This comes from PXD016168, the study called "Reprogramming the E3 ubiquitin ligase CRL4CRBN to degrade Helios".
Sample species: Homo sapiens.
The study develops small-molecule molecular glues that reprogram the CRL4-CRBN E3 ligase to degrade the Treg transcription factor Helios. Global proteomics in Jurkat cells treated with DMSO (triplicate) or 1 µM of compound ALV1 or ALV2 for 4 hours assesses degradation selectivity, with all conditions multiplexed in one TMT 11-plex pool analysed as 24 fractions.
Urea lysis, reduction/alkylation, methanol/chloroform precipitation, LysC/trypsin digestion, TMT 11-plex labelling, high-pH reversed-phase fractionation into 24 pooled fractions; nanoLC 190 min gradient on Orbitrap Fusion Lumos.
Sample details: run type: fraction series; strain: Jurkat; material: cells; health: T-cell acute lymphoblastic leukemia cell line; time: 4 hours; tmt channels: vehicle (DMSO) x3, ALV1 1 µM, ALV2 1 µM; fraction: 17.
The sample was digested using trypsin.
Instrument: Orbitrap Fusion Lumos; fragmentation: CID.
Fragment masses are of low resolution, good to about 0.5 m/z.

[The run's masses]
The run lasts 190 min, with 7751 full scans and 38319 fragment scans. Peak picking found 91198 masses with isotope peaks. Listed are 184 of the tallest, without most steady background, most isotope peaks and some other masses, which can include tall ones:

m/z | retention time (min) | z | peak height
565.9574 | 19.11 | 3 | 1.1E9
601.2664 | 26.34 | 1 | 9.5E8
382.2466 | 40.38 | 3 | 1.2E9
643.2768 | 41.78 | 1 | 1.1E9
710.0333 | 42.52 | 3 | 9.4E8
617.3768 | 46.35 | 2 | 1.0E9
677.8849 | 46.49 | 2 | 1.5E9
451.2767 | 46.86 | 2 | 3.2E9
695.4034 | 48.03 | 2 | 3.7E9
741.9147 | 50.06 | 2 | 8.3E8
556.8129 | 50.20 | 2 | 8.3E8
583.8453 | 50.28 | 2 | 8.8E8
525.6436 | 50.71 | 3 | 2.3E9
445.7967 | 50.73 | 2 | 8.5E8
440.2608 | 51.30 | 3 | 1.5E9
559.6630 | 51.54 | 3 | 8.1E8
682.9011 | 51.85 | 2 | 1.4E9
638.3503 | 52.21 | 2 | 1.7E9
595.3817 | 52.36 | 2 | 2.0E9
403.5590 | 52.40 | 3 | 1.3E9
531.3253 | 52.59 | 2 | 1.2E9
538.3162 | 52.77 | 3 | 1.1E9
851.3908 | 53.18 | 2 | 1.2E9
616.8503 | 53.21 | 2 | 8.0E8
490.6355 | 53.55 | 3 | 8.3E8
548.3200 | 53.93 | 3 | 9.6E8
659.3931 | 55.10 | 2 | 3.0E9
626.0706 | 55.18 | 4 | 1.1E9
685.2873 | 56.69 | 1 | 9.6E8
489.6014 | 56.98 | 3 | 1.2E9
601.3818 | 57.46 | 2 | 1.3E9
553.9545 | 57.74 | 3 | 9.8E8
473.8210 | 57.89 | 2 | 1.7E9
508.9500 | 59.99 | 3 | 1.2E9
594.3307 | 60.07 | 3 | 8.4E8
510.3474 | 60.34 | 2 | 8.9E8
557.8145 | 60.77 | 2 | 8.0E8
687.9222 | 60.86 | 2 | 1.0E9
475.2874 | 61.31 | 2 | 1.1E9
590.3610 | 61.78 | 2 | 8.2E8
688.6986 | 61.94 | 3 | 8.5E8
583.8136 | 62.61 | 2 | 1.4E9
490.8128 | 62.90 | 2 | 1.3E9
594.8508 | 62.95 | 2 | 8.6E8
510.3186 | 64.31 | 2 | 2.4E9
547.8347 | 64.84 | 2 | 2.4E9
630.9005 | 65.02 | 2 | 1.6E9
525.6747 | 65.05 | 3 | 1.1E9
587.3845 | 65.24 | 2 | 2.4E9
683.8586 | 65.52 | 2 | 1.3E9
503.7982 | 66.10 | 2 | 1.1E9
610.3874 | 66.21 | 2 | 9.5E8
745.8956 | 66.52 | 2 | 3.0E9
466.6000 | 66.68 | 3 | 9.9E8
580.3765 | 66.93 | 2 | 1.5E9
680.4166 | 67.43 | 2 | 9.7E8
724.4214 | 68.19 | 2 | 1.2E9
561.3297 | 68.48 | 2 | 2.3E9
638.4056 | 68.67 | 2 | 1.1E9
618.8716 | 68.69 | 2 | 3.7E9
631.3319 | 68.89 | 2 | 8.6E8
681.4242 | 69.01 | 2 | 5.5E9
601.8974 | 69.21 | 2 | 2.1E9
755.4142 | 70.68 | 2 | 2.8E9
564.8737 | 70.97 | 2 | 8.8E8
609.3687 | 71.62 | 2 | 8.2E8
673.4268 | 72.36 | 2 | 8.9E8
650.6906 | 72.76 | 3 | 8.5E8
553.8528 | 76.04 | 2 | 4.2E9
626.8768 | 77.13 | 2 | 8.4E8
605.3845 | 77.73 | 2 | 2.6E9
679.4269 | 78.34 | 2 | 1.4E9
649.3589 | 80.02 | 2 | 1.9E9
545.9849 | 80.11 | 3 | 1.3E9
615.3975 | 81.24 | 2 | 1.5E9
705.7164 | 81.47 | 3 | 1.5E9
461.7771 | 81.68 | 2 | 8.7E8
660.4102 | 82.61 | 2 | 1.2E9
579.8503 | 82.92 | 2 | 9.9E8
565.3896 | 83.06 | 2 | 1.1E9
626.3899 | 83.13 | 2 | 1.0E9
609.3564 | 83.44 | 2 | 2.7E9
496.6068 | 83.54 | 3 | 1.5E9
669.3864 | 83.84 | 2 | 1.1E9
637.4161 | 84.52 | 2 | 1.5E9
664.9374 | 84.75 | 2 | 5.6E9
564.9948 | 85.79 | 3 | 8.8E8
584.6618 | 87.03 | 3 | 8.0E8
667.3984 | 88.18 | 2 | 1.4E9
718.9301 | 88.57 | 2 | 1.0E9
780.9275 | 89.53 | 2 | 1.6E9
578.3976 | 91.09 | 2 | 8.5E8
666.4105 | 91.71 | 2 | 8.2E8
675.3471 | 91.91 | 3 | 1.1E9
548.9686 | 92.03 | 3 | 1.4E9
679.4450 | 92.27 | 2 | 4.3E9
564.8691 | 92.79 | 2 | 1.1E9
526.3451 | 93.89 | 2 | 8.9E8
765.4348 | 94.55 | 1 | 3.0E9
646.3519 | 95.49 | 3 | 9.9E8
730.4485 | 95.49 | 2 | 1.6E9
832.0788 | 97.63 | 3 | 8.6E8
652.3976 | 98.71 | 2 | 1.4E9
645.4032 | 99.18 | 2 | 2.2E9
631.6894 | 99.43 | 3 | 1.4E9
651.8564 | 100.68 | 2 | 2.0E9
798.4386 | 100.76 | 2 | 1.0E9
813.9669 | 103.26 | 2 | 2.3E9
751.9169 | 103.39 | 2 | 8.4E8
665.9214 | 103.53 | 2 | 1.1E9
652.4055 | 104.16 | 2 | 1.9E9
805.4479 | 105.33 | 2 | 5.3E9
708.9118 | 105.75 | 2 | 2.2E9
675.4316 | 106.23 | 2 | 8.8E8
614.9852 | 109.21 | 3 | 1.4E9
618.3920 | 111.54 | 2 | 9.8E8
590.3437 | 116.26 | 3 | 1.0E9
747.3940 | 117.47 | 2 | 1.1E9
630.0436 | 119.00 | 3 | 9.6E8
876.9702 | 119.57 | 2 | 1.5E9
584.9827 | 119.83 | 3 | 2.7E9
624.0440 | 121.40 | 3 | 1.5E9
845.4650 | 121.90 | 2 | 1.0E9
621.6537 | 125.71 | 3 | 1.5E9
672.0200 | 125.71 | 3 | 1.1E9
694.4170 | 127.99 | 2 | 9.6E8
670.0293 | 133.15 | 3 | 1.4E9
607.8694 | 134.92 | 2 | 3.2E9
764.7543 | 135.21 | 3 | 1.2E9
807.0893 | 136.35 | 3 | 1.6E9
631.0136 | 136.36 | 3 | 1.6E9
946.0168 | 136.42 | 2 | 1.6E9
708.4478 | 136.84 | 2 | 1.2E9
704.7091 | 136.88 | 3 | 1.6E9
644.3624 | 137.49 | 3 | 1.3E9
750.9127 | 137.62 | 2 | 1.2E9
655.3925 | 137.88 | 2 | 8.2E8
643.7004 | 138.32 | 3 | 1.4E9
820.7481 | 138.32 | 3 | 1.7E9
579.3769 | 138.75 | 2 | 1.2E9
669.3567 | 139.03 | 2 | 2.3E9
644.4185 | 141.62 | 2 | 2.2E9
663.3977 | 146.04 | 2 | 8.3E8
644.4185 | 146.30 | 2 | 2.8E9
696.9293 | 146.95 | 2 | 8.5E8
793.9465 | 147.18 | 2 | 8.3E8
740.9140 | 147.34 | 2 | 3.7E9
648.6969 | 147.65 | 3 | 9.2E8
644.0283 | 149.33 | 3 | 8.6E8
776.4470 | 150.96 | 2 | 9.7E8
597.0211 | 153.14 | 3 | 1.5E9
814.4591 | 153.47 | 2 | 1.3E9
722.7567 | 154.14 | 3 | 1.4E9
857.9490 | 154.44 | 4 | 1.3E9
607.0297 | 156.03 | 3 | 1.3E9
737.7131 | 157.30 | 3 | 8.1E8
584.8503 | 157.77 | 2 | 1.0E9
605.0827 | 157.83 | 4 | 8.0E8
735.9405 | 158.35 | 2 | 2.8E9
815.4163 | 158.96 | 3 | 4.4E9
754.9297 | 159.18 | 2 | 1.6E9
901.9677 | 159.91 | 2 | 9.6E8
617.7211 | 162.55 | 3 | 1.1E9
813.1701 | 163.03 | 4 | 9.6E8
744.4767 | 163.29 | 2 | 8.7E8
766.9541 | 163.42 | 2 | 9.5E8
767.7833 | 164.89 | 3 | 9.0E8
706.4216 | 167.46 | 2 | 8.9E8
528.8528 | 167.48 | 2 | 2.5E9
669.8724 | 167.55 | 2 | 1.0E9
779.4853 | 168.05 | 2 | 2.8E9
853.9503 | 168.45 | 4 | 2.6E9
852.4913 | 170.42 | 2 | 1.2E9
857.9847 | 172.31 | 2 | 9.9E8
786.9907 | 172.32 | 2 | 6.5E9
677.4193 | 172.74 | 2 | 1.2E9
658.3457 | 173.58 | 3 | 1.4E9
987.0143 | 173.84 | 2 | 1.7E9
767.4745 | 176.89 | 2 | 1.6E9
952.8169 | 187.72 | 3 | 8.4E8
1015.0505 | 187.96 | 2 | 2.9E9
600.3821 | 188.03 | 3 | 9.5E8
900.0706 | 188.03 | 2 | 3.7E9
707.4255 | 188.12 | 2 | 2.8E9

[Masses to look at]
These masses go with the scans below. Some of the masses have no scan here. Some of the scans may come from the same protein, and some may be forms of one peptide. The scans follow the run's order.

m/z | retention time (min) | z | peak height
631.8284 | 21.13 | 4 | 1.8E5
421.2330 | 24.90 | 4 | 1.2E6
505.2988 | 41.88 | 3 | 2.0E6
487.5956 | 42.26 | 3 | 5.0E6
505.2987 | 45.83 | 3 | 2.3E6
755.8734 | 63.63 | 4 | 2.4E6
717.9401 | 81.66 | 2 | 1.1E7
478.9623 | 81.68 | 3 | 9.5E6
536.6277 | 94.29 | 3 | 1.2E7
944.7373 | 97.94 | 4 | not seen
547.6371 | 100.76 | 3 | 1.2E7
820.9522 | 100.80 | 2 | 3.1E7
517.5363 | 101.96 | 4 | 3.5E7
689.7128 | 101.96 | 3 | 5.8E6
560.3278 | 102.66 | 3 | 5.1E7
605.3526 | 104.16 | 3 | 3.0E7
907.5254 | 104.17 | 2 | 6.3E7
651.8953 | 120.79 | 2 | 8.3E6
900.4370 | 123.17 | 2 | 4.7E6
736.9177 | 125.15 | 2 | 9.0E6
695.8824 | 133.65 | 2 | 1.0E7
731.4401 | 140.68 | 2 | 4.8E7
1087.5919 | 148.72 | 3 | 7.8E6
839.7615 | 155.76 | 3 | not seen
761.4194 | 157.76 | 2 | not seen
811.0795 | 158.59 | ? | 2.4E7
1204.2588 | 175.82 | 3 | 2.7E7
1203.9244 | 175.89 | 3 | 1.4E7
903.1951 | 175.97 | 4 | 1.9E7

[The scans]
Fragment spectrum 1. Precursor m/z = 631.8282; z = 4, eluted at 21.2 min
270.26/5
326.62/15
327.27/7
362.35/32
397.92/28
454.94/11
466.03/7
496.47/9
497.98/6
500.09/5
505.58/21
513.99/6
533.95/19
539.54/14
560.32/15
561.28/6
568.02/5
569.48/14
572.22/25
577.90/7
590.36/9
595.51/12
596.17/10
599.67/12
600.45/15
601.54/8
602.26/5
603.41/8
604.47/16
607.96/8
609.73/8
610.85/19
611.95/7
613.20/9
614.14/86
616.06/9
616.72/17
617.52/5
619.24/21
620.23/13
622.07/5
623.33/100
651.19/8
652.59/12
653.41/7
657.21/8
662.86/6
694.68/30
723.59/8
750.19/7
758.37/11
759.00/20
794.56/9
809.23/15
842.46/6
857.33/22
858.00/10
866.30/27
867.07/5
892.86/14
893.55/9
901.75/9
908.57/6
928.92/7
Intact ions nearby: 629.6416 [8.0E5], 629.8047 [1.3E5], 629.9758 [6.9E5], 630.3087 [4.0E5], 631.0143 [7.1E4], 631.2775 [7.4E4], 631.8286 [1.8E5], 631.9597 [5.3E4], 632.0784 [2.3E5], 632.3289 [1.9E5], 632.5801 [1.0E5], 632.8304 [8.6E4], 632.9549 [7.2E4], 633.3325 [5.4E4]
Marked peaks: 651.19 [y11++] | 694.68 [y12++ +S] | 758.37 [y13++ +Q] | 809.23 [y14++ +T] | 866.30 [y15++ +N] | 901.75 [y16++ +A] | 270.26 [b3++ +[TMT6plex]-HTA] | 652.59 [b4 +L] | 723.59 [b5 +A] | 362.35 [b5++] | 794.56 [b6 +A] | 397.92 [b6++] | 908.57 [b7 +N] | 454.94 [b7++] | 505.58 [b8++ +T] | 569.48 [b9++ +Q] | 613.20 [b10++ +S]
What it could be:
* [TMT6plex]-HTALAANTQSQQNMHTTTLAR (prob. 0.99)

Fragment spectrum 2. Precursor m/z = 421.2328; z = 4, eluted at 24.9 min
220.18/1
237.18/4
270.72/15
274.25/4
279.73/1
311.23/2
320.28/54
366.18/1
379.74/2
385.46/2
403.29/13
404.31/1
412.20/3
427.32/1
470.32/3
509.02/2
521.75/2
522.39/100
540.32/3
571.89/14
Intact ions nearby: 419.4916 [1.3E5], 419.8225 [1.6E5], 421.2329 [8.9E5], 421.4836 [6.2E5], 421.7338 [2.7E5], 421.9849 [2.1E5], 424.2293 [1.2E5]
Marked peaks: no ion series assigned
What it could be: unidentified

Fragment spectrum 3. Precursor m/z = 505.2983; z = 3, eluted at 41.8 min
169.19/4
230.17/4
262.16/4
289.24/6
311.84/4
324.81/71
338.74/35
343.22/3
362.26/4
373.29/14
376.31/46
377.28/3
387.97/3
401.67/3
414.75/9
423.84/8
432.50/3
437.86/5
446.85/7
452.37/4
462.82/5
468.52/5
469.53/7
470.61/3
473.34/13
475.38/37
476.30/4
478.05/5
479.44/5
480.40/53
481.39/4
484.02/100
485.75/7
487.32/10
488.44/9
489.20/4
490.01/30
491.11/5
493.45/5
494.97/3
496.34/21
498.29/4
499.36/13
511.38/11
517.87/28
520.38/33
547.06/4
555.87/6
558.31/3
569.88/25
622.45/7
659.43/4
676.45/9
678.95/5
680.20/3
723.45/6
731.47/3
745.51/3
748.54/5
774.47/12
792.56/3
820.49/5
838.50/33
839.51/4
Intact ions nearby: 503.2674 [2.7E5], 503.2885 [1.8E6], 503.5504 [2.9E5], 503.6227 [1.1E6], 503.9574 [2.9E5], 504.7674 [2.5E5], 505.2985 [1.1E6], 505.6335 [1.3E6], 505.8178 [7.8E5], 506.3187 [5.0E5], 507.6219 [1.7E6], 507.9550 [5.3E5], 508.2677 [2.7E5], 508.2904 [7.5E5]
Marked peaks: 376.31 [y1 +K[TMT6plex]] | 475.38 [y2 +V] | 622.45 [y3 +M[Oxidation]] | 723.45 [y4 +T] | 362.26 [y4++] | 838.50 [y5 +S[Formyl]] | 517.87 [y7++ +PV] | 343.22 [b1 +[TMT6plex]-I] | 480.40 [b2 +H] | 676.45 [b4 +PV] | 338.74 [b4++] | 446.85 [b6++ +S[Formyl]T] | 520.38 [b7++ +M[Oxidation]] | 569.88 [b8++ +V] | 511.38 [b7-H2O++] | 452.37 [a2] | 499.36 [parent-H2O+++] | 377.28 [y1 M+1] | 476.30 [y2 M+1] | 481.39 [b2 M+1] | 839.51 [y5 M+1]
What it could be:
* [TMT6plex]-IHPVS[Formyl]TM[Oxidation]VK[TMT6plex] (prob. 0.85)

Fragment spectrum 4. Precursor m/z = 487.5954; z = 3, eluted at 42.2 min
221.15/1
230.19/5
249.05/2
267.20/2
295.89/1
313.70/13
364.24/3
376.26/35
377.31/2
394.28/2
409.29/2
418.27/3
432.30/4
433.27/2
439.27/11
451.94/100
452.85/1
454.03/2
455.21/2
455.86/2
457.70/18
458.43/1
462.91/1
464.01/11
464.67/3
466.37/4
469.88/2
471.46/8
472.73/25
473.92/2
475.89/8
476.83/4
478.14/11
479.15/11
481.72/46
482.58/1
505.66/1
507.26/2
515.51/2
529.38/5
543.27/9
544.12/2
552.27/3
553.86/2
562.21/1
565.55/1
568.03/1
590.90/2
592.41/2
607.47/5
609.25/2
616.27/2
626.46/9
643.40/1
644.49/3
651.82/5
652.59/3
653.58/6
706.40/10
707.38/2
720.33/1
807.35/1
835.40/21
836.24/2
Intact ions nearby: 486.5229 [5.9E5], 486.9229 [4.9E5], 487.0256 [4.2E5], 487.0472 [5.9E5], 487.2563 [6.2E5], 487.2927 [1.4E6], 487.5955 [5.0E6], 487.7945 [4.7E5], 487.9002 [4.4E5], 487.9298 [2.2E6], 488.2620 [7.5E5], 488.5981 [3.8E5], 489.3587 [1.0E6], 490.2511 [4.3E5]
Marked peaks: no ion series assigned
What it could be: none found

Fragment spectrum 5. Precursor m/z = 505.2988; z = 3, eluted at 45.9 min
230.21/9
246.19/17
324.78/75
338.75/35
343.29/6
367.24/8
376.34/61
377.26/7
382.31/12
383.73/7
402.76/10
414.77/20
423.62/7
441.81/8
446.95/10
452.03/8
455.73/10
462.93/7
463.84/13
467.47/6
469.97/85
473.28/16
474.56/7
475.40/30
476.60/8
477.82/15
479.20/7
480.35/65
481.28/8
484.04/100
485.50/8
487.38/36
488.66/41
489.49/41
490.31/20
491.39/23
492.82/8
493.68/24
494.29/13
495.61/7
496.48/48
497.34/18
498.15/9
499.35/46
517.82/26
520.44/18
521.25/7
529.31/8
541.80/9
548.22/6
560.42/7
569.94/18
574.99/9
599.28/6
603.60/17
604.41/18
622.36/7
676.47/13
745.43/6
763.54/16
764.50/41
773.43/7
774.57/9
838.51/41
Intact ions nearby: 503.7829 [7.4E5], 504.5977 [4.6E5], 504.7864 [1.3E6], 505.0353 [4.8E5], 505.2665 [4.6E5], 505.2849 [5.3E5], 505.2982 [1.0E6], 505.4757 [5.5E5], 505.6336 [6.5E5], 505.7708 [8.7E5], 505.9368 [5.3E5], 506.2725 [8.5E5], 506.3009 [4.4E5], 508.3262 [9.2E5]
Same precursor as scan 3, but 4 min later. A modification may sit on another residue here, which would move the fragments between the two sites. Recurring here: scan 3's b6++, b7++, b8++, y1, y2, y3, y5 and y7++.
Marked peaks: 376.34 [y1 +K[TMT6plex]] | 475.40 [y2 +V] | 622.36 [y3 +M[Oxidation]] | 838.51 [y5 +ST[Formyl]] | 517.82 [y7++ +PV] | 343.29 [b1 +[TMT6plex]-I] | 480.35 [b2 +H] | 676.47 [b4 +PV] | 338.75 [b4++] | 763.54 [b5 +S] | 382.31 [b5++] | 446.95 [b6++ +T[Formyl]] | 520.44 [b7++ +M[Oxidation]] | 569.94 [b8++ +V] | 604.41 [y3-H2O] | 745.43 [b5-H2O] | 499.35 [parent-H2O+++] | 377.26 [y1 M+1] | 481.28 [b2 M+1]
What it could be:
* [TMT6plex]-IHPVST[Formyl]M[Oxidation]VK[TMT6plex] (prob. 0.85)
* [TMT6plex]-IHPVS[Formyl]TM[Oxidation]VK[TMT6plex] (prob. 0.05)
The peaks do not settle the modification site.

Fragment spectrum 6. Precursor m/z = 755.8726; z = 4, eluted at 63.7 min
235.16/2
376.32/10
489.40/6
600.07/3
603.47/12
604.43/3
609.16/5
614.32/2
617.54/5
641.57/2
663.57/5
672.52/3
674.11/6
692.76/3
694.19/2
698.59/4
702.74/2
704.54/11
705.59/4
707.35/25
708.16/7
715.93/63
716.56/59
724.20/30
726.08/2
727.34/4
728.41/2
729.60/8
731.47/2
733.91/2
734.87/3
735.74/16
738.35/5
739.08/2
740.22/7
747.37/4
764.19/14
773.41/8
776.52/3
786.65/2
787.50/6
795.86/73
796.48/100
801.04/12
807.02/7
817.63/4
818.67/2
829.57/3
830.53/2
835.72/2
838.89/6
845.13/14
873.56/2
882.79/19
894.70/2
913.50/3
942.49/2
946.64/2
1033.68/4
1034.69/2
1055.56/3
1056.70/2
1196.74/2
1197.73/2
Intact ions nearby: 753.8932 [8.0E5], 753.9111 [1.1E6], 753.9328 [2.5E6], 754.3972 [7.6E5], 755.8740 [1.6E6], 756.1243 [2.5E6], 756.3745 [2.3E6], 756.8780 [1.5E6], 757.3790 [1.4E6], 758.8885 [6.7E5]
Marked peaks: 376.32 [y1 +K[TMT6plex]] | 489.40 [y2 +L] | 603.47 [y3 +N] | 704.54 [y4 +T] | 817.63 [y5 +L] | 946.64 [y6 +E] | 1033.68 [y7 +S] | 1196.74 [y8 +Y] | 715.93 [y10++ +PH] | 894.70 [y13++ +LED] | 795.86 [b12++] | 735.74 [b17+++] | 773.41 [y11++ or b18+++] | 882.79 [b21+++ or y21-NH3+++] | 604.43 [y3 M+1] | 705.59 [y4 M+1] | 818.67 [y5 M+1] | 1034.69 [y7 M+1] | 1197.73 [y8 M+1]
What it could be:
* [TMT6plex]-EM[Oxidation]TNSSSNHLEDPHYSELTNLK[TMT6plex] (prob. 0.99)

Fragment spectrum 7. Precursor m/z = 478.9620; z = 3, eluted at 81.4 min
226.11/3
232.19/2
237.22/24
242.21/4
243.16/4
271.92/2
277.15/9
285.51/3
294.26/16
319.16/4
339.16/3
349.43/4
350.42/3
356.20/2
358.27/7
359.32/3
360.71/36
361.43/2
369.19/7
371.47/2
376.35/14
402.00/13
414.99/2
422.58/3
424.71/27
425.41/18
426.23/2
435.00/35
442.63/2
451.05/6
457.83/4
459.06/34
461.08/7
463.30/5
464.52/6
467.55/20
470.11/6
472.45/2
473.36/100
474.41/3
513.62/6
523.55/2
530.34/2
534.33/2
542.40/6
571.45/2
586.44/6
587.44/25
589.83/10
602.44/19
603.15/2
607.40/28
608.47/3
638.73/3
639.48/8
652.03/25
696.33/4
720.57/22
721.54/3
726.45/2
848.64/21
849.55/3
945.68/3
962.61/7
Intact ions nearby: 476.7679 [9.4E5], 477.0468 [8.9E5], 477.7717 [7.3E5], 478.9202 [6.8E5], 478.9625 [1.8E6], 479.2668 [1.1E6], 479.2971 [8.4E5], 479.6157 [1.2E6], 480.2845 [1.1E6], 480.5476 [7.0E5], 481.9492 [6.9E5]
Marked peaks: 376.35 [y1 +K[TMT6plex]] | 473.36 [y2 +P] | 237.22 [y2++] | 587.44 [y3 +N] | 294.26 [y3++] | 414.99 [y5++ +LQ] | 607.40 [b3 +[TMT6plex]-ITY] | 720.57 [b4 +L] | 360.71 [b4++] | 848.64 [b5 +Q] | 424.71 [b5++] | 962.61 [b6 +N] | 530.34 [b7++ +P] | 474.41 [y2 M+1] | 608.47 [b3 M+1] | 721.54 [b4 M+1] | 849.55 [b5 M+1]
What it could be:
* [TMT6plex]-ITYLQNPK[TMT6plex] (prob. 0.95)

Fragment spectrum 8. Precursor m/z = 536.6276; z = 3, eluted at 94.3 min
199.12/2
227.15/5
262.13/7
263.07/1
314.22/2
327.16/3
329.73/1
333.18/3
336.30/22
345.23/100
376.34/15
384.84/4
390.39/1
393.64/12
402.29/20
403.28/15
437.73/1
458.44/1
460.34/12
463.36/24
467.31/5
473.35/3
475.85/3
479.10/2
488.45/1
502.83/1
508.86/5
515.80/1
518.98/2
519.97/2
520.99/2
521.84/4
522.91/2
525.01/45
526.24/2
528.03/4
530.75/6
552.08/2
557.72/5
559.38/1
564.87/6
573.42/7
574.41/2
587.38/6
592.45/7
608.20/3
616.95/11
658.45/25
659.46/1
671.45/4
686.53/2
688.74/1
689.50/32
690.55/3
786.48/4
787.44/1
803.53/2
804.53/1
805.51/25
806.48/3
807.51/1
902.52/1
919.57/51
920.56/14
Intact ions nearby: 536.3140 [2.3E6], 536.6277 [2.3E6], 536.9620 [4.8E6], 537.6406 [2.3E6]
Marked peaks: 376.34 [y1 +K[TMT6plex]] | 463.36 [y2 +S] | 592.45 [y3 +E] | 689.50 [y4 +P] | 803.53 [y5 +N] | 402.29 [y5++] | 475.85 [y6++ +F] | 345.23 [b1 +[TMT6plex]-D] | 587.38 [b3 +LE] | 658.45 [b4 +A] | 805.51 [b5 +F] | 919.57 [b6 +N] | 460.34 [b6++] | 508.86 [b7++ +P] | 573.42 [b8++ +E] | 616.95 [b9++ +S] | 671.45 [y4-H2O] | 786.48 [y5-NH3] | 659.46 [b4 M+1] | 690.55 [y4 M+1] | 787.44 [y5-NH3 M+1] | 806.48 [b5 M+1] | 920.56 [b6 M+1]
What it could be:
* [TMT6plex]-DLEAFNPESK[TMT6plex] (prob. 0.99)

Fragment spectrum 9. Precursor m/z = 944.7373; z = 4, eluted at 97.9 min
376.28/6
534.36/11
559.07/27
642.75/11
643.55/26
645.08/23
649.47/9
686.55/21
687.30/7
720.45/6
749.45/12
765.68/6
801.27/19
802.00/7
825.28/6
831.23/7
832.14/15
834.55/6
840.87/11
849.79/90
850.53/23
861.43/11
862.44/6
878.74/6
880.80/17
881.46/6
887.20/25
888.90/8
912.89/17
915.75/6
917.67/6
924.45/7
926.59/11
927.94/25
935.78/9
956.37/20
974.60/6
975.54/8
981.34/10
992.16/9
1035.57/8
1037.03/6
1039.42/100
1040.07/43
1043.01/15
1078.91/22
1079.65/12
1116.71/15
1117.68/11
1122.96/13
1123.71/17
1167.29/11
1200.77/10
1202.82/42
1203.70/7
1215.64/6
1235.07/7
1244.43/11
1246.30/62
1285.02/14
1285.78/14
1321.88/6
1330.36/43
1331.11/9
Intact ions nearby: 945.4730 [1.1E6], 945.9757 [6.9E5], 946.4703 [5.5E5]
Marked peaks: 376.28 [y1 +K[TMT6plex]] | 534.36 [y3 +GT] | 649.47 [y4 +D] | 720.45 [y5 +A] | 834.55 [y6 +N] | 1116.71 [y9 +PNA] | 559.07 [y9++] | 686.55 [y12++ +SPA] | 765.68 [y14++ +SA] | 849.79 [y16++ +PA] | 861.43 [b7] | 974.60 [b8 +I] | 1039.42 [b20++] | 1122.96 [b22++ +PA] | 956.37 [y18++ or b8-H2O] | 862.44 [b7 M+1] | 1117.68 [y9 M+1]
What it could be:
* [TMT6plex]-MGGTDAVITNVSGSVSSAGRPASASPAPNANADGTK[TMT6plex] picked at isotope +2 (prob. 0.50)
* [TMT6plex]-MGGTDAVITNVSGSVSSAGRPASASPAPN[Deamidated]ANADGTK[TMT6plex] picked at isotope +1 (prob. 0.20)
* [TMT6plex]-MGGTDAVITN[Deamidated]VSGSVSSAGRPASASPAPNANADGTK[TMT6plex] picked at isotope +1 (prob. 0.15)
The extra dalton could be deamidation or an isotope peak.

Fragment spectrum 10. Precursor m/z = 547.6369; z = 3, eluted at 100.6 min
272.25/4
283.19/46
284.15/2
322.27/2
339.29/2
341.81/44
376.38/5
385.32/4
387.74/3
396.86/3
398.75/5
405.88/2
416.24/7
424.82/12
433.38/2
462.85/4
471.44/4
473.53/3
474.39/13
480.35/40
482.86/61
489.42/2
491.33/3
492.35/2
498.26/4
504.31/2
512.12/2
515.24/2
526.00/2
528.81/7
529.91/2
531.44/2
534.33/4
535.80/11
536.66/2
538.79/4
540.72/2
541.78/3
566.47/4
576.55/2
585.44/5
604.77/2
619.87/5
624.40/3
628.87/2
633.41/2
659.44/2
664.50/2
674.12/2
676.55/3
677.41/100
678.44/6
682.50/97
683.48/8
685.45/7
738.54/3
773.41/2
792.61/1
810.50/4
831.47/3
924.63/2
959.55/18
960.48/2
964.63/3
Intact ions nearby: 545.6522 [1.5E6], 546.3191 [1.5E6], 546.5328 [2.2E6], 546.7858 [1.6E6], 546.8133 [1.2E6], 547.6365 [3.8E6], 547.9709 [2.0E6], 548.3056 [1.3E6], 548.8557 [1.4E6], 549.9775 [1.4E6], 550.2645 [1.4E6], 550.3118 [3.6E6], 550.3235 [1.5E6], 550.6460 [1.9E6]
Marked peaks: 272.25 [y2 +PR] | 385.32 [y3 +L] | 585.44 [y5 +SL] | 682.50 [y6 +P] | 341.81 [y6++] | 810.50 [y7 +Q] | 964.63 [y9 +PG] | 482.86 [y9++] | 677.41 [b4] | 831.47 [b6 +PG] | 416.24 [b6++] | 959.55 [b7 +Q] | 528.81 [b8++ +P] | 628.87 [b10++ +SL] | 685.45 [b11++ +L] | 659.44 [b4-H2O] | 480.35 [b7++ or y4-H2O] | 678.44 [b4 M+1] | 683.48 [y6 M+1] | 960.48 [b7 M+1]
What it could be:
* [TMT6plex]-FDGQPGQPSLLPR (prob. 0.99)

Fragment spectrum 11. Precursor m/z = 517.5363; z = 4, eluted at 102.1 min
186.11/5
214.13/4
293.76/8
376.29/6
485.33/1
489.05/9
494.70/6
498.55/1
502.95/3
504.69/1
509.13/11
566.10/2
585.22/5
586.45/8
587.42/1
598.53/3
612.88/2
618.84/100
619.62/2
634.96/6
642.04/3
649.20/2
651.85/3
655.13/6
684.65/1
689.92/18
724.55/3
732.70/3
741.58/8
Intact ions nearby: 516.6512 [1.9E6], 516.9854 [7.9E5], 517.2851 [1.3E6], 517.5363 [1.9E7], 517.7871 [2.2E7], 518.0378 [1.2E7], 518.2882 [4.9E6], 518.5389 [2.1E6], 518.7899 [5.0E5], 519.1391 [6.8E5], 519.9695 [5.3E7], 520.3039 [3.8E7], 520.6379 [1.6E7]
Marked peaks: 376.29 [y1 +K[TMT6plex]] | 586.45 [y3 +PL] | 293.76 [y3++] | 598.53 [y8++] | 642.04 [y9++ +S] | 214.13 [b2 +NV] | 509.13 [b5 +TGH] | 741.58 [b13++] | 186.11 [a2] | 489.05 [b13-NH3+++ or b13-H2O+++] | 587.42 [y3 M+1]
What it could be:
* NVTGHYISPFHDIPLK[TMT6plex] (prob. 0.99)

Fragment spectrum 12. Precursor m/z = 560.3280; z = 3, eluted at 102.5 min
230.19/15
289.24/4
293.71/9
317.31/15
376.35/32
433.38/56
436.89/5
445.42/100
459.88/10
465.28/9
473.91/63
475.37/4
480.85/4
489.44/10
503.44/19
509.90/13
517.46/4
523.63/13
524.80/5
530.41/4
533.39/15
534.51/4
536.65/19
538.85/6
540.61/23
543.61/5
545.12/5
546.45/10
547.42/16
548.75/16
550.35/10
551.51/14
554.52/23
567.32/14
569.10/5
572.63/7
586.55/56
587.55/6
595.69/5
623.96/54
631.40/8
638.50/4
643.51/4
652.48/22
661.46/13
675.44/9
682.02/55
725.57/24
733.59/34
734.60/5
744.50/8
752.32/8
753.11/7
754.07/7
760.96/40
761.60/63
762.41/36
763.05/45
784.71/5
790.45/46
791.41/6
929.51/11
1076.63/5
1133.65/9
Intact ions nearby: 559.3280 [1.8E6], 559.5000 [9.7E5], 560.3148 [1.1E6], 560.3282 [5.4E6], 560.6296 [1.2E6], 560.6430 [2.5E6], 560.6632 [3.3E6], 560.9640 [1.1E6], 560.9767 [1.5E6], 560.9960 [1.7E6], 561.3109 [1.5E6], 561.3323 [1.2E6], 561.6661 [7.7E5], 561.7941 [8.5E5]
Marked peaks: 376.35 [y1 +K[TMT6plex]] | 489.44 [y2 +L] | 586.55 [y3 +P] | 293.71 [y3++] | 733.59 [y4 +F] | 445.42 [y5++ +R] | 682.02 [y9++] | 317.31 [b1 +[TMT6plex]-S] | 675.44 [b4 +PFN] | 790.45 [b5 +D] | 473.91 [b6++ +R] | 547.42 [b7++ +F] | 652.48 [b9++ +PL] | 929.51 [b6-NH3] | 1076.63 [b7-NH3] | 643.51 [b9-H2O++] | 289.24 [a1] | 533.39 [a3] | 554.52 [parent-H2O+++] | 587.55 [y3 M+1] | 734.60 [y4 M+1] | 791.41 [b5 M+1]
What it could be:
* [TMT6plex]-SPFNDRFPLK[TMT6plex] (prob. 0.99)

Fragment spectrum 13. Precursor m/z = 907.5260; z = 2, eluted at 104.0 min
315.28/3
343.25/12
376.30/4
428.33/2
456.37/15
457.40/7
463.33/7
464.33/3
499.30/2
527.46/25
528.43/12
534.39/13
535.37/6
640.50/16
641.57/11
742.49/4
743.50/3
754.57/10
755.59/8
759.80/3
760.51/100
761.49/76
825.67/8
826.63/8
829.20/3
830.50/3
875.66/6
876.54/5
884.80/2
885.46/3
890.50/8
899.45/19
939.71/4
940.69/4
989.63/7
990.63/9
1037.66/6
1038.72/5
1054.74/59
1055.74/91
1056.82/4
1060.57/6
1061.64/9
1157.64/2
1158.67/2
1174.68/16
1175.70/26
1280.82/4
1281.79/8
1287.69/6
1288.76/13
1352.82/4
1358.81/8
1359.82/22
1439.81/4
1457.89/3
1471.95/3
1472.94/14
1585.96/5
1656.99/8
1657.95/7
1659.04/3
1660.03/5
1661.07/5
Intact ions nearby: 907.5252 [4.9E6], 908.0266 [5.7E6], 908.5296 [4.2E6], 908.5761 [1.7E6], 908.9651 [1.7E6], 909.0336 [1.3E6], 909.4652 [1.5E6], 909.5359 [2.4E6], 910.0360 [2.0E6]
Marked peaks: 376.30 [y1 +K[TMT6plex]] | 463.33 [y2 +S] | 534.39 [y3 +A] | 760.51 [y5 +PE] | 875.66 [y6 +D] | 989.63 [y7 +N] | 1060.57 [y8 +A] | 1174.68 [y9 +N] | 1287.69 [y10 +I] | 1358.81 [y11 +A] | 1471.95 [y12 +I] | 343.25 [b1 +[TMT6plex]-L] | 456.37 [b2 +I] | 527.46 [b3 +A] | 640.50 [b4 +I] | 754.57 [b5 +N] | 825.67 [b6 +A] | 939.71 [b7 +N] | 1054.74 [b8 +D] | 1280.82 [b10 +PE] | 742.49 [y5-H2O] | 1157.64 [y9-NH3] | 1037.66 [b8-NH3] | 315.28 [a1] | 428.33 [a2] | 499.30 [a3] | 899.45 [parent-NH3++] | 464.33 [y2 M+1] | 528.43 [b3 M+1] | 1158.67 [y9-NH3 M+1]
What it could be:
* [TMT6plex]-LIAINANDPEASK[TMT6plex] (prob. 0.99)

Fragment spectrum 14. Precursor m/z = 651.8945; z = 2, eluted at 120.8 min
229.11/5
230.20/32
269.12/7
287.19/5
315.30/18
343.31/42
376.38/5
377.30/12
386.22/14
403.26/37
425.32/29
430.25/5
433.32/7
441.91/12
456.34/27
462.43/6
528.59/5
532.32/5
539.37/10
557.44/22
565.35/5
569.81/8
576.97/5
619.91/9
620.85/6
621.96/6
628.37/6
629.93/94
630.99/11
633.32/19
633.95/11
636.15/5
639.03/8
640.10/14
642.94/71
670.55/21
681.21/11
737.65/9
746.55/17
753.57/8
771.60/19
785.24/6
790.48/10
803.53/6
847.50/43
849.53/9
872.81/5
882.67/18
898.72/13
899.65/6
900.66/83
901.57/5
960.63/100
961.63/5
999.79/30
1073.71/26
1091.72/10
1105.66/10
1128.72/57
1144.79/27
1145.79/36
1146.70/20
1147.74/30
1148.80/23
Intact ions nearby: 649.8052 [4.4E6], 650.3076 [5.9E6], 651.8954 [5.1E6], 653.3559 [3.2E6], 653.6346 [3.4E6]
Marked peaks: 403.26 [y3 +VER] | 532.32 [y4 +E] | 633.32 [y5 +T] | 746.55 [y6 +L] | 847.50 [y7 +T] | 960.63 [y8 +L] | 343.31 [b1 +[TMT6plex]-I] | 456.34 [b2 +L] | 557.44 [b3 +T] | 670.55 [b4 +L] | 771.60 [b5 +T] | 900.66 [b6 +E] | 999.79 [b7 +V] | 1128.72 [b8 +E] | 287.19 [y2-NH3] | 386.22 [y3-NH3] | 539.37 [b3-H2O] | 753.57 [b5-H2O] | 882.67 [b6-H2O] | 315.30 [a1] | 642.94 [parent-H2O++] | 901.57 [b6 M+1] | 961.63 [y8 M+1]
What it could be:
* [TMT6plex]-ILTLTEVER (prob. 0.99)

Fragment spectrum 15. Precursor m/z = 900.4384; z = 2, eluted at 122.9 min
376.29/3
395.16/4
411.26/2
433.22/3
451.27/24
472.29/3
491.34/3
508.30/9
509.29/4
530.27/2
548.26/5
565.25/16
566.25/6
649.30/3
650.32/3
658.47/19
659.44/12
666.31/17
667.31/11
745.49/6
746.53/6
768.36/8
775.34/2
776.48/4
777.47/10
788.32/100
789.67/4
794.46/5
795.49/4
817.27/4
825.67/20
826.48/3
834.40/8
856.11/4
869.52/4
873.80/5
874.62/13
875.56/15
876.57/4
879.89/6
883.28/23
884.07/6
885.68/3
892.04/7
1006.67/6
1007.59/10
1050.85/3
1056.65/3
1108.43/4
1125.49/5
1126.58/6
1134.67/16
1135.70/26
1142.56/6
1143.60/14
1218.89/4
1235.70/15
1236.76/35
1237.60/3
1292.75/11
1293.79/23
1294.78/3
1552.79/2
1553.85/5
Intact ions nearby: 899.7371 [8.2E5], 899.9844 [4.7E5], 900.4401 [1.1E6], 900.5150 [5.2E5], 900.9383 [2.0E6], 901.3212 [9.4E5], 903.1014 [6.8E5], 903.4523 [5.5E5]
Marked peaks: 411.26 [y3 +YND] | 508.30 [y4 +P] | 565.25 [y5 +G] | 666.31 [y6 +T] | 794.46 [y7 +Q] | 1142.56 [y10 +SFN] | 472.29 [b2 +[TMT6plex]-LE] | 658.47 [b4 +SV] | 745.49 [b5 +S] | 1006.67 [b7 +FN] | 1134.67 [b8 +Q] | 1235.70 [b9 +T] | 1292.75 [b10 +G] | 1552.79 [b12 +PY] | 548.26 [y5-NH3] | 649.30 [y6-NH3] | 776.48 [y7-H2O] | 1125.49 [y10-NH3] | 874.62 [b6-H2O] | 875.56 [b6-NH3] | 566.25 [y5 M+1] | 876.57 [b6-NH3 M+1]
What it could be:
* [TMT6plex]-LESVSFNQTGPYND (prob. 0.99)

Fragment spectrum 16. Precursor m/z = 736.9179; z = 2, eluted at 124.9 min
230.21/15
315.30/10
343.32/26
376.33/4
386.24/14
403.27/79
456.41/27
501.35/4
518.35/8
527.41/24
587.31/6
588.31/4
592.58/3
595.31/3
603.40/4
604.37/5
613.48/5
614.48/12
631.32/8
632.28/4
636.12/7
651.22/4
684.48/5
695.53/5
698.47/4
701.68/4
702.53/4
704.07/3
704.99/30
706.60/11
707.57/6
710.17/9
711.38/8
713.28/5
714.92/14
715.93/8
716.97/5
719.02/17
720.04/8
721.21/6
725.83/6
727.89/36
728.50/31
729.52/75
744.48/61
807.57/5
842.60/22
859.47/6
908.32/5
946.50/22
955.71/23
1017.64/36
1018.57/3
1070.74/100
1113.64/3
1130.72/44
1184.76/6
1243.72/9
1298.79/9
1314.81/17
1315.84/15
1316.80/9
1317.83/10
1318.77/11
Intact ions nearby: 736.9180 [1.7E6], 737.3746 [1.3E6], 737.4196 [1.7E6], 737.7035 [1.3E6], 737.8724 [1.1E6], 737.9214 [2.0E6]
Marked peaks: 403.27 [y3 +NNR] | 518.35 [y4 +D] | 631.32 [y5 +L] | 744.48 [y6 +L] | 859.47 [y7 +D] | 946.50 [y8 +S] | 1017.64 [y9 +A] | 1130.72 [y10 +L] | 343.32 [b1 +[TMT6plex]-L] | 456.41 [b2 +L] | 527.41 [b3 +A] | 614.48 [b4 +S] | 729.52 [b5 +D] | 842.60 [b6 +L] | 955.71 [b7 +L] | 1070.74 [b8 +D] | 1184.76 [b9 +N] | 1298.79 [b10 +N] | 386.24 [y3-NH3] | 501.35 [y4-NH3] | 613.48 [y5-H2O] | 1113.64 [y10-NH3] | 315.30 [a1] | 727.89 [parent-H2O++] | 632.28 [y5 M+1] | 1018.57 [y9 M+1]
What it could be:
* [TMT6plex]-LLASDLLDNNR (prob. 0.99)

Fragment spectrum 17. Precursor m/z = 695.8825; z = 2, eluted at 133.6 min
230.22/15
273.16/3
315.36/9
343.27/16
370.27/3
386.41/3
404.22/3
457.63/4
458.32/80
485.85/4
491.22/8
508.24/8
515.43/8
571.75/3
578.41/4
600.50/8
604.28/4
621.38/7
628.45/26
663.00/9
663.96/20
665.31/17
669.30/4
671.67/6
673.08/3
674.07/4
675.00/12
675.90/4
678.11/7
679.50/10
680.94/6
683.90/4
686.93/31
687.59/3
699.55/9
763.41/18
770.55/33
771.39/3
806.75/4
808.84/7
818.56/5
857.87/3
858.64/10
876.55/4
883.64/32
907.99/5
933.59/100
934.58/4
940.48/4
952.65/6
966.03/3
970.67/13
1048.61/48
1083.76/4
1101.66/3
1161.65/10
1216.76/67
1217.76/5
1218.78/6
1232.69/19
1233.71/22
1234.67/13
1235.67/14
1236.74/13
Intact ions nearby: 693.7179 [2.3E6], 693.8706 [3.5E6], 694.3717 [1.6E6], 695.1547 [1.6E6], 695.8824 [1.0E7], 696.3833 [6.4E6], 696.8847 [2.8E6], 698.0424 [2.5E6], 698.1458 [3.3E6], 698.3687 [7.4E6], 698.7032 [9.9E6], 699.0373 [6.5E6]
Marked peaks: 508.24 [y4] | 621.38 [y5 +L] | 763.41 [y7 +AA] | 876.55 [y8 +L] | 933.59 [y9 +G] | 1048.61 [y10 +D] | 343.27 [b1 +[TMT6plex]-I] | 458.32 [b2 +D] | 515.43 [b3 +G] | 628.45 [b4 +L] | 699.55 [b5 +A] | 770.55 [b6 +A] | 883.64 [b7 +L] | 970.67 [b8 +S] | 1101.66 [b9 +M] | 1216.76 [b10 +D] | 273.16 [y2-NH3] | 404.22 [y3-NH3] | 491.22 [y4-NH3] | 604.28 [y5-NH3] | 952.65 [b8-H2O] | 1083.76 [b9-H2O] | 315.36 [a1] | 600.50 [a4] | 686.93 [parent-H2O++] | 771.39 [b6 M+1] | 934.58 [y9 M+1] | 1217.76 [b10 M+1]
What it could be:
* [TMT6plex]-IDGLAALSMDR (prob. 0.99)

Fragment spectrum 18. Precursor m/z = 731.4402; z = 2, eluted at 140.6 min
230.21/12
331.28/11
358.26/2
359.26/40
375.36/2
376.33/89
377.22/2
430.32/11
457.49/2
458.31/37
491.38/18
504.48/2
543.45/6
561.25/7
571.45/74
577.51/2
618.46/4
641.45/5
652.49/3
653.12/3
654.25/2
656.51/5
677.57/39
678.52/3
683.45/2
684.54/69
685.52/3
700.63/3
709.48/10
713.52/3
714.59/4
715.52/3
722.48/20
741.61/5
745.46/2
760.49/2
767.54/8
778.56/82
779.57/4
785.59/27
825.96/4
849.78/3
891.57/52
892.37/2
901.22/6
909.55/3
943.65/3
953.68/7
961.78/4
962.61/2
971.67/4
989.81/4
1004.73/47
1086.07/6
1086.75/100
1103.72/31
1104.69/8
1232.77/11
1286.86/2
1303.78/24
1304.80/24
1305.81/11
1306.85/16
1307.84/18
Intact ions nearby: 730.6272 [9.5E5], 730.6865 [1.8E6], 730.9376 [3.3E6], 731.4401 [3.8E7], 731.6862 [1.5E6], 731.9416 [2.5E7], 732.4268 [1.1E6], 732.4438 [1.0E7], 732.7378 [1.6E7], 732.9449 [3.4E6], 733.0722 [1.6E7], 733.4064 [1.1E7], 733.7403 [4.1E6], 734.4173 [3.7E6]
Marked peaks: 376.33 [y1 +K[TMT6plex]] | 491.38 [y2 +D] | 677.57 [y3 +W] | 778.56 [y4 +T] | 891.57 [y5 +I] | 1004.73 [y6 +L] | 1103.72 [y7 +V] | 359.26 [b1 +[TMT6plex]-E] | 458.31 [b2 +V] | 571.45 [b3 +L] | 684.54 [b4 +I] | 785.59 [b5 +T] | 971.67 [b6 +W] | 1086.75 [b7 +D] | 358.26 [y1-H2O] | 760.49 [y4-H2O] | 767.54 [b5-H2O] | 953.68 [b6-H2O] | 331.28 [a1] | 430.32 [a2] | 543.45 [a3] | 656.51 [a4] | 943.65 [a6] | 722.48 [parent-H2O++] | 377.22 [y1 M+1] | 678.52 [y3 M+1] | 685.52 [b4 M+1] | 779.57 [y4 M+1] | 892.37 [y5 M+1] | 1104.69 [y7 M+1]
What it could be:
* [TMT6plex]-EVLITWDK[TMT6plex] (prob. 0.99)

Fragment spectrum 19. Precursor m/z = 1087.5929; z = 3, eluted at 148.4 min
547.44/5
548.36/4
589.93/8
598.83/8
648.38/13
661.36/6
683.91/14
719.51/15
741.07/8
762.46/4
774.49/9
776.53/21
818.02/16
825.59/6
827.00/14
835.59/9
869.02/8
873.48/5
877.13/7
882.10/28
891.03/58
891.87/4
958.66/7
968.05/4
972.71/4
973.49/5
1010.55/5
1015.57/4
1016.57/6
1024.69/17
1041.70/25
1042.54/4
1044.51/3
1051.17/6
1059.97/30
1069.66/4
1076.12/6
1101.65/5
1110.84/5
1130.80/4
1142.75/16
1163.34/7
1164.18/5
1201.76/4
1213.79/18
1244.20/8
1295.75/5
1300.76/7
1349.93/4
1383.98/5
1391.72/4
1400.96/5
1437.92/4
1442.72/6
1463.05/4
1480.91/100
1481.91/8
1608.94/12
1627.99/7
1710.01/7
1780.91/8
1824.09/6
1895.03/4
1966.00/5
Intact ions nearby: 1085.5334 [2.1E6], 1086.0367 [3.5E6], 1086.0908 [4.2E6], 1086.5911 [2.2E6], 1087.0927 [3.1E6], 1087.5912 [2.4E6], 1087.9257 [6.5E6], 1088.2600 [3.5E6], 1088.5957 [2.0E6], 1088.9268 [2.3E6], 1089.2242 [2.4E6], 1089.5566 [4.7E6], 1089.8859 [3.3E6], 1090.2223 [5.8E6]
Marked peaks: 661.36 [y6] | 774.49 [y7 +I] | 873.48 [y8 +V] | 1041.70 [y10 +PA] | 1142.75 [y11 +T] | 1213.79 [y12 +A] | 1383.98 [y14 +GL] | 1480.91 [y15 +P] | 741.07 [y15++] | 1608.94 [y16 +Q] | 1710.01 [y17 +T] | 1824.09 [y18 +N] | 1895.03 [y19 +A] | 1966.00 [y20 +A] | 1201.76 [y24++] | 762.46 [b5] | 958.66 [b7 +PV] | 598.83 [b9++ +TH] | 1295.75 [b10 +V] | 648.38 [b10++] | 683.91 [b11++ +A] | 1437.92 [b12 +A] | 719.51 [b12++] | 776.53 [b13++ +N] | 827.00 [b14++ +T] | 1780.91 [b15 +Q] | 891.03 [b15++] | 968.05 [b17++ +PG] | 1059.97 [b19++ +LA] | 1110.84 [b20++ +T] | 1244.20 [b23++ +PAV] | 1300.76 [b24++ +I] | 1400.96 [b26++ +TV] | 818.02 [b14-H2O++] | 882.10 [b15-H2O++] | 1015.57 [b18-H2O++] | 1051.17 [b19-H2O++] | 1481.91 [y15 M+1]
What it could be:
* [TMT6plex]-FPSNSPVTHVAANTQPGLATPAVITVTANR (prob. 0.99)

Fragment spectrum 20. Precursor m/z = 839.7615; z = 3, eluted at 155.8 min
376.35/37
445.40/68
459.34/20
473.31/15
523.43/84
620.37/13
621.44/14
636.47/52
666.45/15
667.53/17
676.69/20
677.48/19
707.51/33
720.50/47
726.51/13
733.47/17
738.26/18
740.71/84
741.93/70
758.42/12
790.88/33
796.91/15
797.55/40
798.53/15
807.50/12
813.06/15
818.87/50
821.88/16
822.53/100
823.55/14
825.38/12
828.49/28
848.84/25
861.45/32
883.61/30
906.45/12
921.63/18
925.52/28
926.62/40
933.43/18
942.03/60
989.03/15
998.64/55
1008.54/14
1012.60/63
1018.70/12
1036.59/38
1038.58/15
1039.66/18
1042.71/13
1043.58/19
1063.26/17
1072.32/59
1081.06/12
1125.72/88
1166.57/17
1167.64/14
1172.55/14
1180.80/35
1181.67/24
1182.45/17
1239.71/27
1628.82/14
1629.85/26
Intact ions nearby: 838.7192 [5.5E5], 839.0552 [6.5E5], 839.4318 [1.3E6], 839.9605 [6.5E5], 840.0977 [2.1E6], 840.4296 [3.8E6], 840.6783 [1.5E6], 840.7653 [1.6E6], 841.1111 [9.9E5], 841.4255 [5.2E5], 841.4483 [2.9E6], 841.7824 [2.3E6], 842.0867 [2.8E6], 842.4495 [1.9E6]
Marked peaks: 666.45 [y5] | 925.52 [y7 +QM] | 1038.58 [y8 +I] | 1166.57 [y9 +Q] | 1628.82 [y13] | 445.40 [b5++] | 676.69 [b9++] | 740.71 [b10++ +Q] | 796.91 [b11++ +I] | 926.62 [b13++ +QM] | 1072.32 [b15++ +YQ] | 1172.55 [b17++ +LS] | 667.53 [b9-H2O++] | 1063.26 [b15-H2O++] | 1167.64 [y9 M+1]
What it could be:
* [TMT6plex]-QYRPDMMSLQIQMYQLSR (prob. 0.99)

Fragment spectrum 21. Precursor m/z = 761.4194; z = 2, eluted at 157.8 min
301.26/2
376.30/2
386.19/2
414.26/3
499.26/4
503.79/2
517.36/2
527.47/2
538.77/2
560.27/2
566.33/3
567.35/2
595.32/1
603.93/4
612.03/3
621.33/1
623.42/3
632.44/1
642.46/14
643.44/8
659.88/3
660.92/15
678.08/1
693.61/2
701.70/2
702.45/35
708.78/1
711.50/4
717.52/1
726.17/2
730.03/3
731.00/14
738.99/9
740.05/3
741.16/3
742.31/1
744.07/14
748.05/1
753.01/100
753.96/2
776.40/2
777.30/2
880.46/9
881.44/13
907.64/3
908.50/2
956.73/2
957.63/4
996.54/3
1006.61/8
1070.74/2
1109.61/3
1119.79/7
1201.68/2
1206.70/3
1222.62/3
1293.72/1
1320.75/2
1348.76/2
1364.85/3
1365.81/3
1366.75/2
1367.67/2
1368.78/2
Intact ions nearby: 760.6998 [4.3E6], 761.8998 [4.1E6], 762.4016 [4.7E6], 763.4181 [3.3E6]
Marked peaks: 566.33 [y4] | 880.46 [y7 +GQE] | 414.26 [b2 +[TMT6plex]-AL] | 642.46 [b4 +LD] | 386.19 [a2] | 499.26 [a3]
What it could be:
* [TMT6plex]-ALLDGQELMFR (prob. 0.95)

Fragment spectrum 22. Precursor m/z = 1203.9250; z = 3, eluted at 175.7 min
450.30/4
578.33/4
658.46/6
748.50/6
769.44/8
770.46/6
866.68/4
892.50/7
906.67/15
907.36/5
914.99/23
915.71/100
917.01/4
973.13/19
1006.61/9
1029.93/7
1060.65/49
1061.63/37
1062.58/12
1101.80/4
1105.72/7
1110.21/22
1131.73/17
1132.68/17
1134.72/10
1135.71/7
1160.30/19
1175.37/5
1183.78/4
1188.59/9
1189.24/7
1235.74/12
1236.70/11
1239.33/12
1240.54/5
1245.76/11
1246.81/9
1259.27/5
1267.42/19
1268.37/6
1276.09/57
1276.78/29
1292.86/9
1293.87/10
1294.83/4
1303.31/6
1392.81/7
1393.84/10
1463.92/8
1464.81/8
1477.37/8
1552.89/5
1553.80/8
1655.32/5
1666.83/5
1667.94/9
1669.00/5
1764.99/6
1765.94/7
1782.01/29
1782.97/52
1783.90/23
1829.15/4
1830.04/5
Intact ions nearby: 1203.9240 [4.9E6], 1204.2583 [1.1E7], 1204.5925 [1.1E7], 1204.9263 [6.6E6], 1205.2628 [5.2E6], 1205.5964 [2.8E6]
Relative to scan 15, this peptide measures about 1809.89 Da heavier. Recurring here: that scan's b4, b7, b8, b9, b10 and b12.
Marked peaks: 450.30 [y3 +FQR] | 578.33 [y4 +Q] | 748.50 [y6 +GL] | 1060.65 [y9 +PSQ] | 1131.73 [y10 +A] | 1245.76 [y11 +N] | 1392.81 [y12 +F] | 1463.92 [y13 +A] | 866.68 [y16++ +PGN] | 1829.15 [y17 +P] | 914.99 [y17++] | 658.46 [b4] | 892.50 [b6 +SF] | 1006.61 [b7 +N] | 1134.72 [b8 +Q] | 1235.74 [b9 +T] | 1292.86 [b10 +G] | 1552.89 [b12 +PY] | 1666.83 [b13 +N] | 1782.01 [b14 +D] | 1276.09 [b22++] | 1293.87 [y24-H2O++] | 1764.99 [b14-NH3] | 1061.63 [y9 M+1] | 1135.71 [b8 M+1] | 1236.70 [b9 M+1] | 1246.81 [y11 M+1] | 1464.81 [y13 M+1] | 1765.94 [b14-NH3 M+1] | 1830.04 [y17 M+1]
What it could be:
* [TMT6plex]-LESVSFNQTGPYNDPPGNAFNAPSQGLQFQR (prob. 0.99)

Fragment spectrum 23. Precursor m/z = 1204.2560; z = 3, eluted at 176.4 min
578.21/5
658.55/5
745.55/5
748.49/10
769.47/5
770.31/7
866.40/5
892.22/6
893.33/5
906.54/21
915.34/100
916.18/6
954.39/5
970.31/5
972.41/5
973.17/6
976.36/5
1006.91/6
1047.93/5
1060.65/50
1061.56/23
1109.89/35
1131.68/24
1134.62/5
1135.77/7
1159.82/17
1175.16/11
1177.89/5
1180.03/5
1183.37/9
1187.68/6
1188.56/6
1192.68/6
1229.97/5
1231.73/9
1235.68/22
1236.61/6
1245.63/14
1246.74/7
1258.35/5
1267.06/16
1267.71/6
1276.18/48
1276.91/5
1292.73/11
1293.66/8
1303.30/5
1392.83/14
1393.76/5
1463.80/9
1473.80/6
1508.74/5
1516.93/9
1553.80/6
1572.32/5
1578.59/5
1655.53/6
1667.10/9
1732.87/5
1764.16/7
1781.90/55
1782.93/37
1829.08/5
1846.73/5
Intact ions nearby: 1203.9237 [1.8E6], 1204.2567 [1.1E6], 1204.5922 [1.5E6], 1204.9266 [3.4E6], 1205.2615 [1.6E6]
Marked peaks: 748.49 [y6] | 1060.65 [y9 +PSQ] | 1131.68 [y10 +A] | 1245.63 [y11 +N] | 1392.83 [y12 +F] | 1463.80 [y13 +A] | 1829.08 [y17] | 915.34 [y17++] | 1303.30 [y24++] | 658.55 [b4] | 745.55 [b5 +S] | 1134.62 [b8 +FNQ] | 1235.68 [b9 +T] | 1292.73 [b10 +G] | 1109.89 [b19++] | 1276.18 [b22++ +FNA] | 1231.73 [b21-H2O++] | 1267.06 [b22-H2O++] | 1572.32 [b28-H2O++] | 1061.56 [y9 M+1] | 1236.61 [b9 M+1] | 1246.74 [y11 M+1] | 1293.66 [b10 M+1] | 1393.76 [y12 M+1]
What it could be:
* [TMT6plex]-LESVSFNQTGPYN[Deamidated]DPPGNAFNAPSQGLQFQR (prob. 0.40)
* [TMT6plex]-LESVSFNQTGPYNDPPGN[Deamidated]AFNAPSQGLQFQR (prob. 0.35)
* [TMT6plex]-LESVSFNQ[Deamidated]TGPYNDPPGNAFNAPSQGLQFQR (prob. 0.05)
The peaks do not settle the modification site.

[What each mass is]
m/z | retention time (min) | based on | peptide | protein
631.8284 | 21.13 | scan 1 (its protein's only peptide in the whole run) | [TMT6plex]-HTALAANTQSQQNMHTTTLAR | WDR7 (rests on one peptide)
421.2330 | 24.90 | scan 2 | no label | -
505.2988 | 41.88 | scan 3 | [TMT6plex]-IHPVS[Formyl]TM[Oxidation]VK[TMT6plex] | LDHB
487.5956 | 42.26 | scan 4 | no label | -
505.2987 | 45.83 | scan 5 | [TMT6plex]-IHPVST[Formyl]M[Oxidation]VK[TMT6plex] (site uncertain) | LDHB
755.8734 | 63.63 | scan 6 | [TMT6plex]-EM[Oxidation]TNSSSNHLEDPHYSELTNLK[TMT6plex] | BCOR
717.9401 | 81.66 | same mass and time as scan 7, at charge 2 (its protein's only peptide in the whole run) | [TMT6plex]-ITYLQNPK[TMT6plex] | FUT8 (rests on one peptide)
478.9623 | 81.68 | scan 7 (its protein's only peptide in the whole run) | [TMT6plex]-ITYLQNPK[TMT6plex] | FUT8 (rests on one peptide)
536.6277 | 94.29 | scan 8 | [TMT6plex]-DLEAFNPESK[TMT6plex] | BCOR
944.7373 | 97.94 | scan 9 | [TMT6plex]-MGGTDAVITNVSGSVSSAGRPASASPAPNANADGTK[TMT6plex] picked at isotope +2 (uncertain) | BCOR
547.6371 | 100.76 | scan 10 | [TMT6plex]-FDGQPGQPSLLPR | PCF11
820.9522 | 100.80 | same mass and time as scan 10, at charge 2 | [TMT6plex]-FDGQPGQPSLLPR | PCF11
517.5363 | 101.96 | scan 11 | NVTGHYISPFHDIPLK[TMT6plex] | PPA2
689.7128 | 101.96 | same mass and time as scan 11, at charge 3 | NVTGHYISPFHDIPLK[TMT6plex] | PPA2
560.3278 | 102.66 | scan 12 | [TMT6plex]-SPFNDRFPLK[TMT6plex] | PCF11
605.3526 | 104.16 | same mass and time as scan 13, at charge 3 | [TMT6plex]-LIAINANDPEASK[TMT6plex] | PPA2
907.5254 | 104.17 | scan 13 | [TMT6plex]-LIAINANDPEASK[TMT6plex] | PPA2
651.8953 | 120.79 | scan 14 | [TMT6plex]-ILTLTEVER | MARF1
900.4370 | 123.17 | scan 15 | [TMT6plex]-LESVSFNQTGPYND | PCF11
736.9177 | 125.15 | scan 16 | [TMT6plex]-LLASDLLDNNR | IKBKE
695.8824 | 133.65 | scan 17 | [TMT6plex]-IDGLAALSMDR | BCOR
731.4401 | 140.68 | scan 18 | [TMT6plex]-EVLITWDK[TMT6plex] | TBC1D4
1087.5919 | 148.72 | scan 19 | [TMT6plex]-FPSNSPVTHVAANTQPGLATPAVITVTANR | LRBA
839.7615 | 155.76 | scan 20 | [TMT6plex]-QYRPDMMSLQIQMYQLSR | TBC1D4
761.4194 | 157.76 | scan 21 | [TMT6plex]-ALLDGQELMFR | IKBKE
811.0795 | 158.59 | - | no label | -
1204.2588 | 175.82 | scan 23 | [TMT6plex]-LESVSFNQTGPYN[Deamidated]DPPGNAFNAPSQGLQFQR (only a guess) | PCF11, if the peptide is right
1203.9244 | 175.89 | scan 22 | [TMT6plex]-LESVSFNQTGPYNDPPGNAFNAPSQGLQFQR | PCF11
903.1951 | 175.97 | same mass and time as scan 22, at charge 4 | [TMT6plex]-LESVSFNQTGPYNDPPGNAFNAPSQGLQFQR | PCF11

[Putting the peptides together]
- Scans 6, 8, 9 and 17: 4 peptides of BCL-6 corepressor (BCOR, Q6W2J9). These scans cover residues 64-74, 547-582, 1174-1195 and 1712-1721 of its 1755 residues.
- Scans 10, 12, 15 and 22: 4 peptides of Pre-mRNA cleavage complex 2 protein Pcf11 (PCF11, O94913). These scans cover residues 705-714, 1039-1051 and 1124-1154 of its 1555 residues. Scan 23 may belong here too.
- Scans 11 and 13: 2 peptides of Inorganic pyrophosphatase 2, mitochondrial (PPA2, Q9H2U2). These scans cover residues 54-69 and 204-216 of its 334 residues.
- Scans 16 and 21: 2 peptides of Inhibitor of nuclear factor kappa-B kinase subunit epsilon (IKBKE, Q14164). These scans cover residues 431-441 and 692-702 of its 716 residues.
- Scans 18 and 20: 2 peptides of TBC1 domain family member 4 (TBC1D4, O60343). These scans cover residues 888-895 and 1043-1060 of its 1298 residues.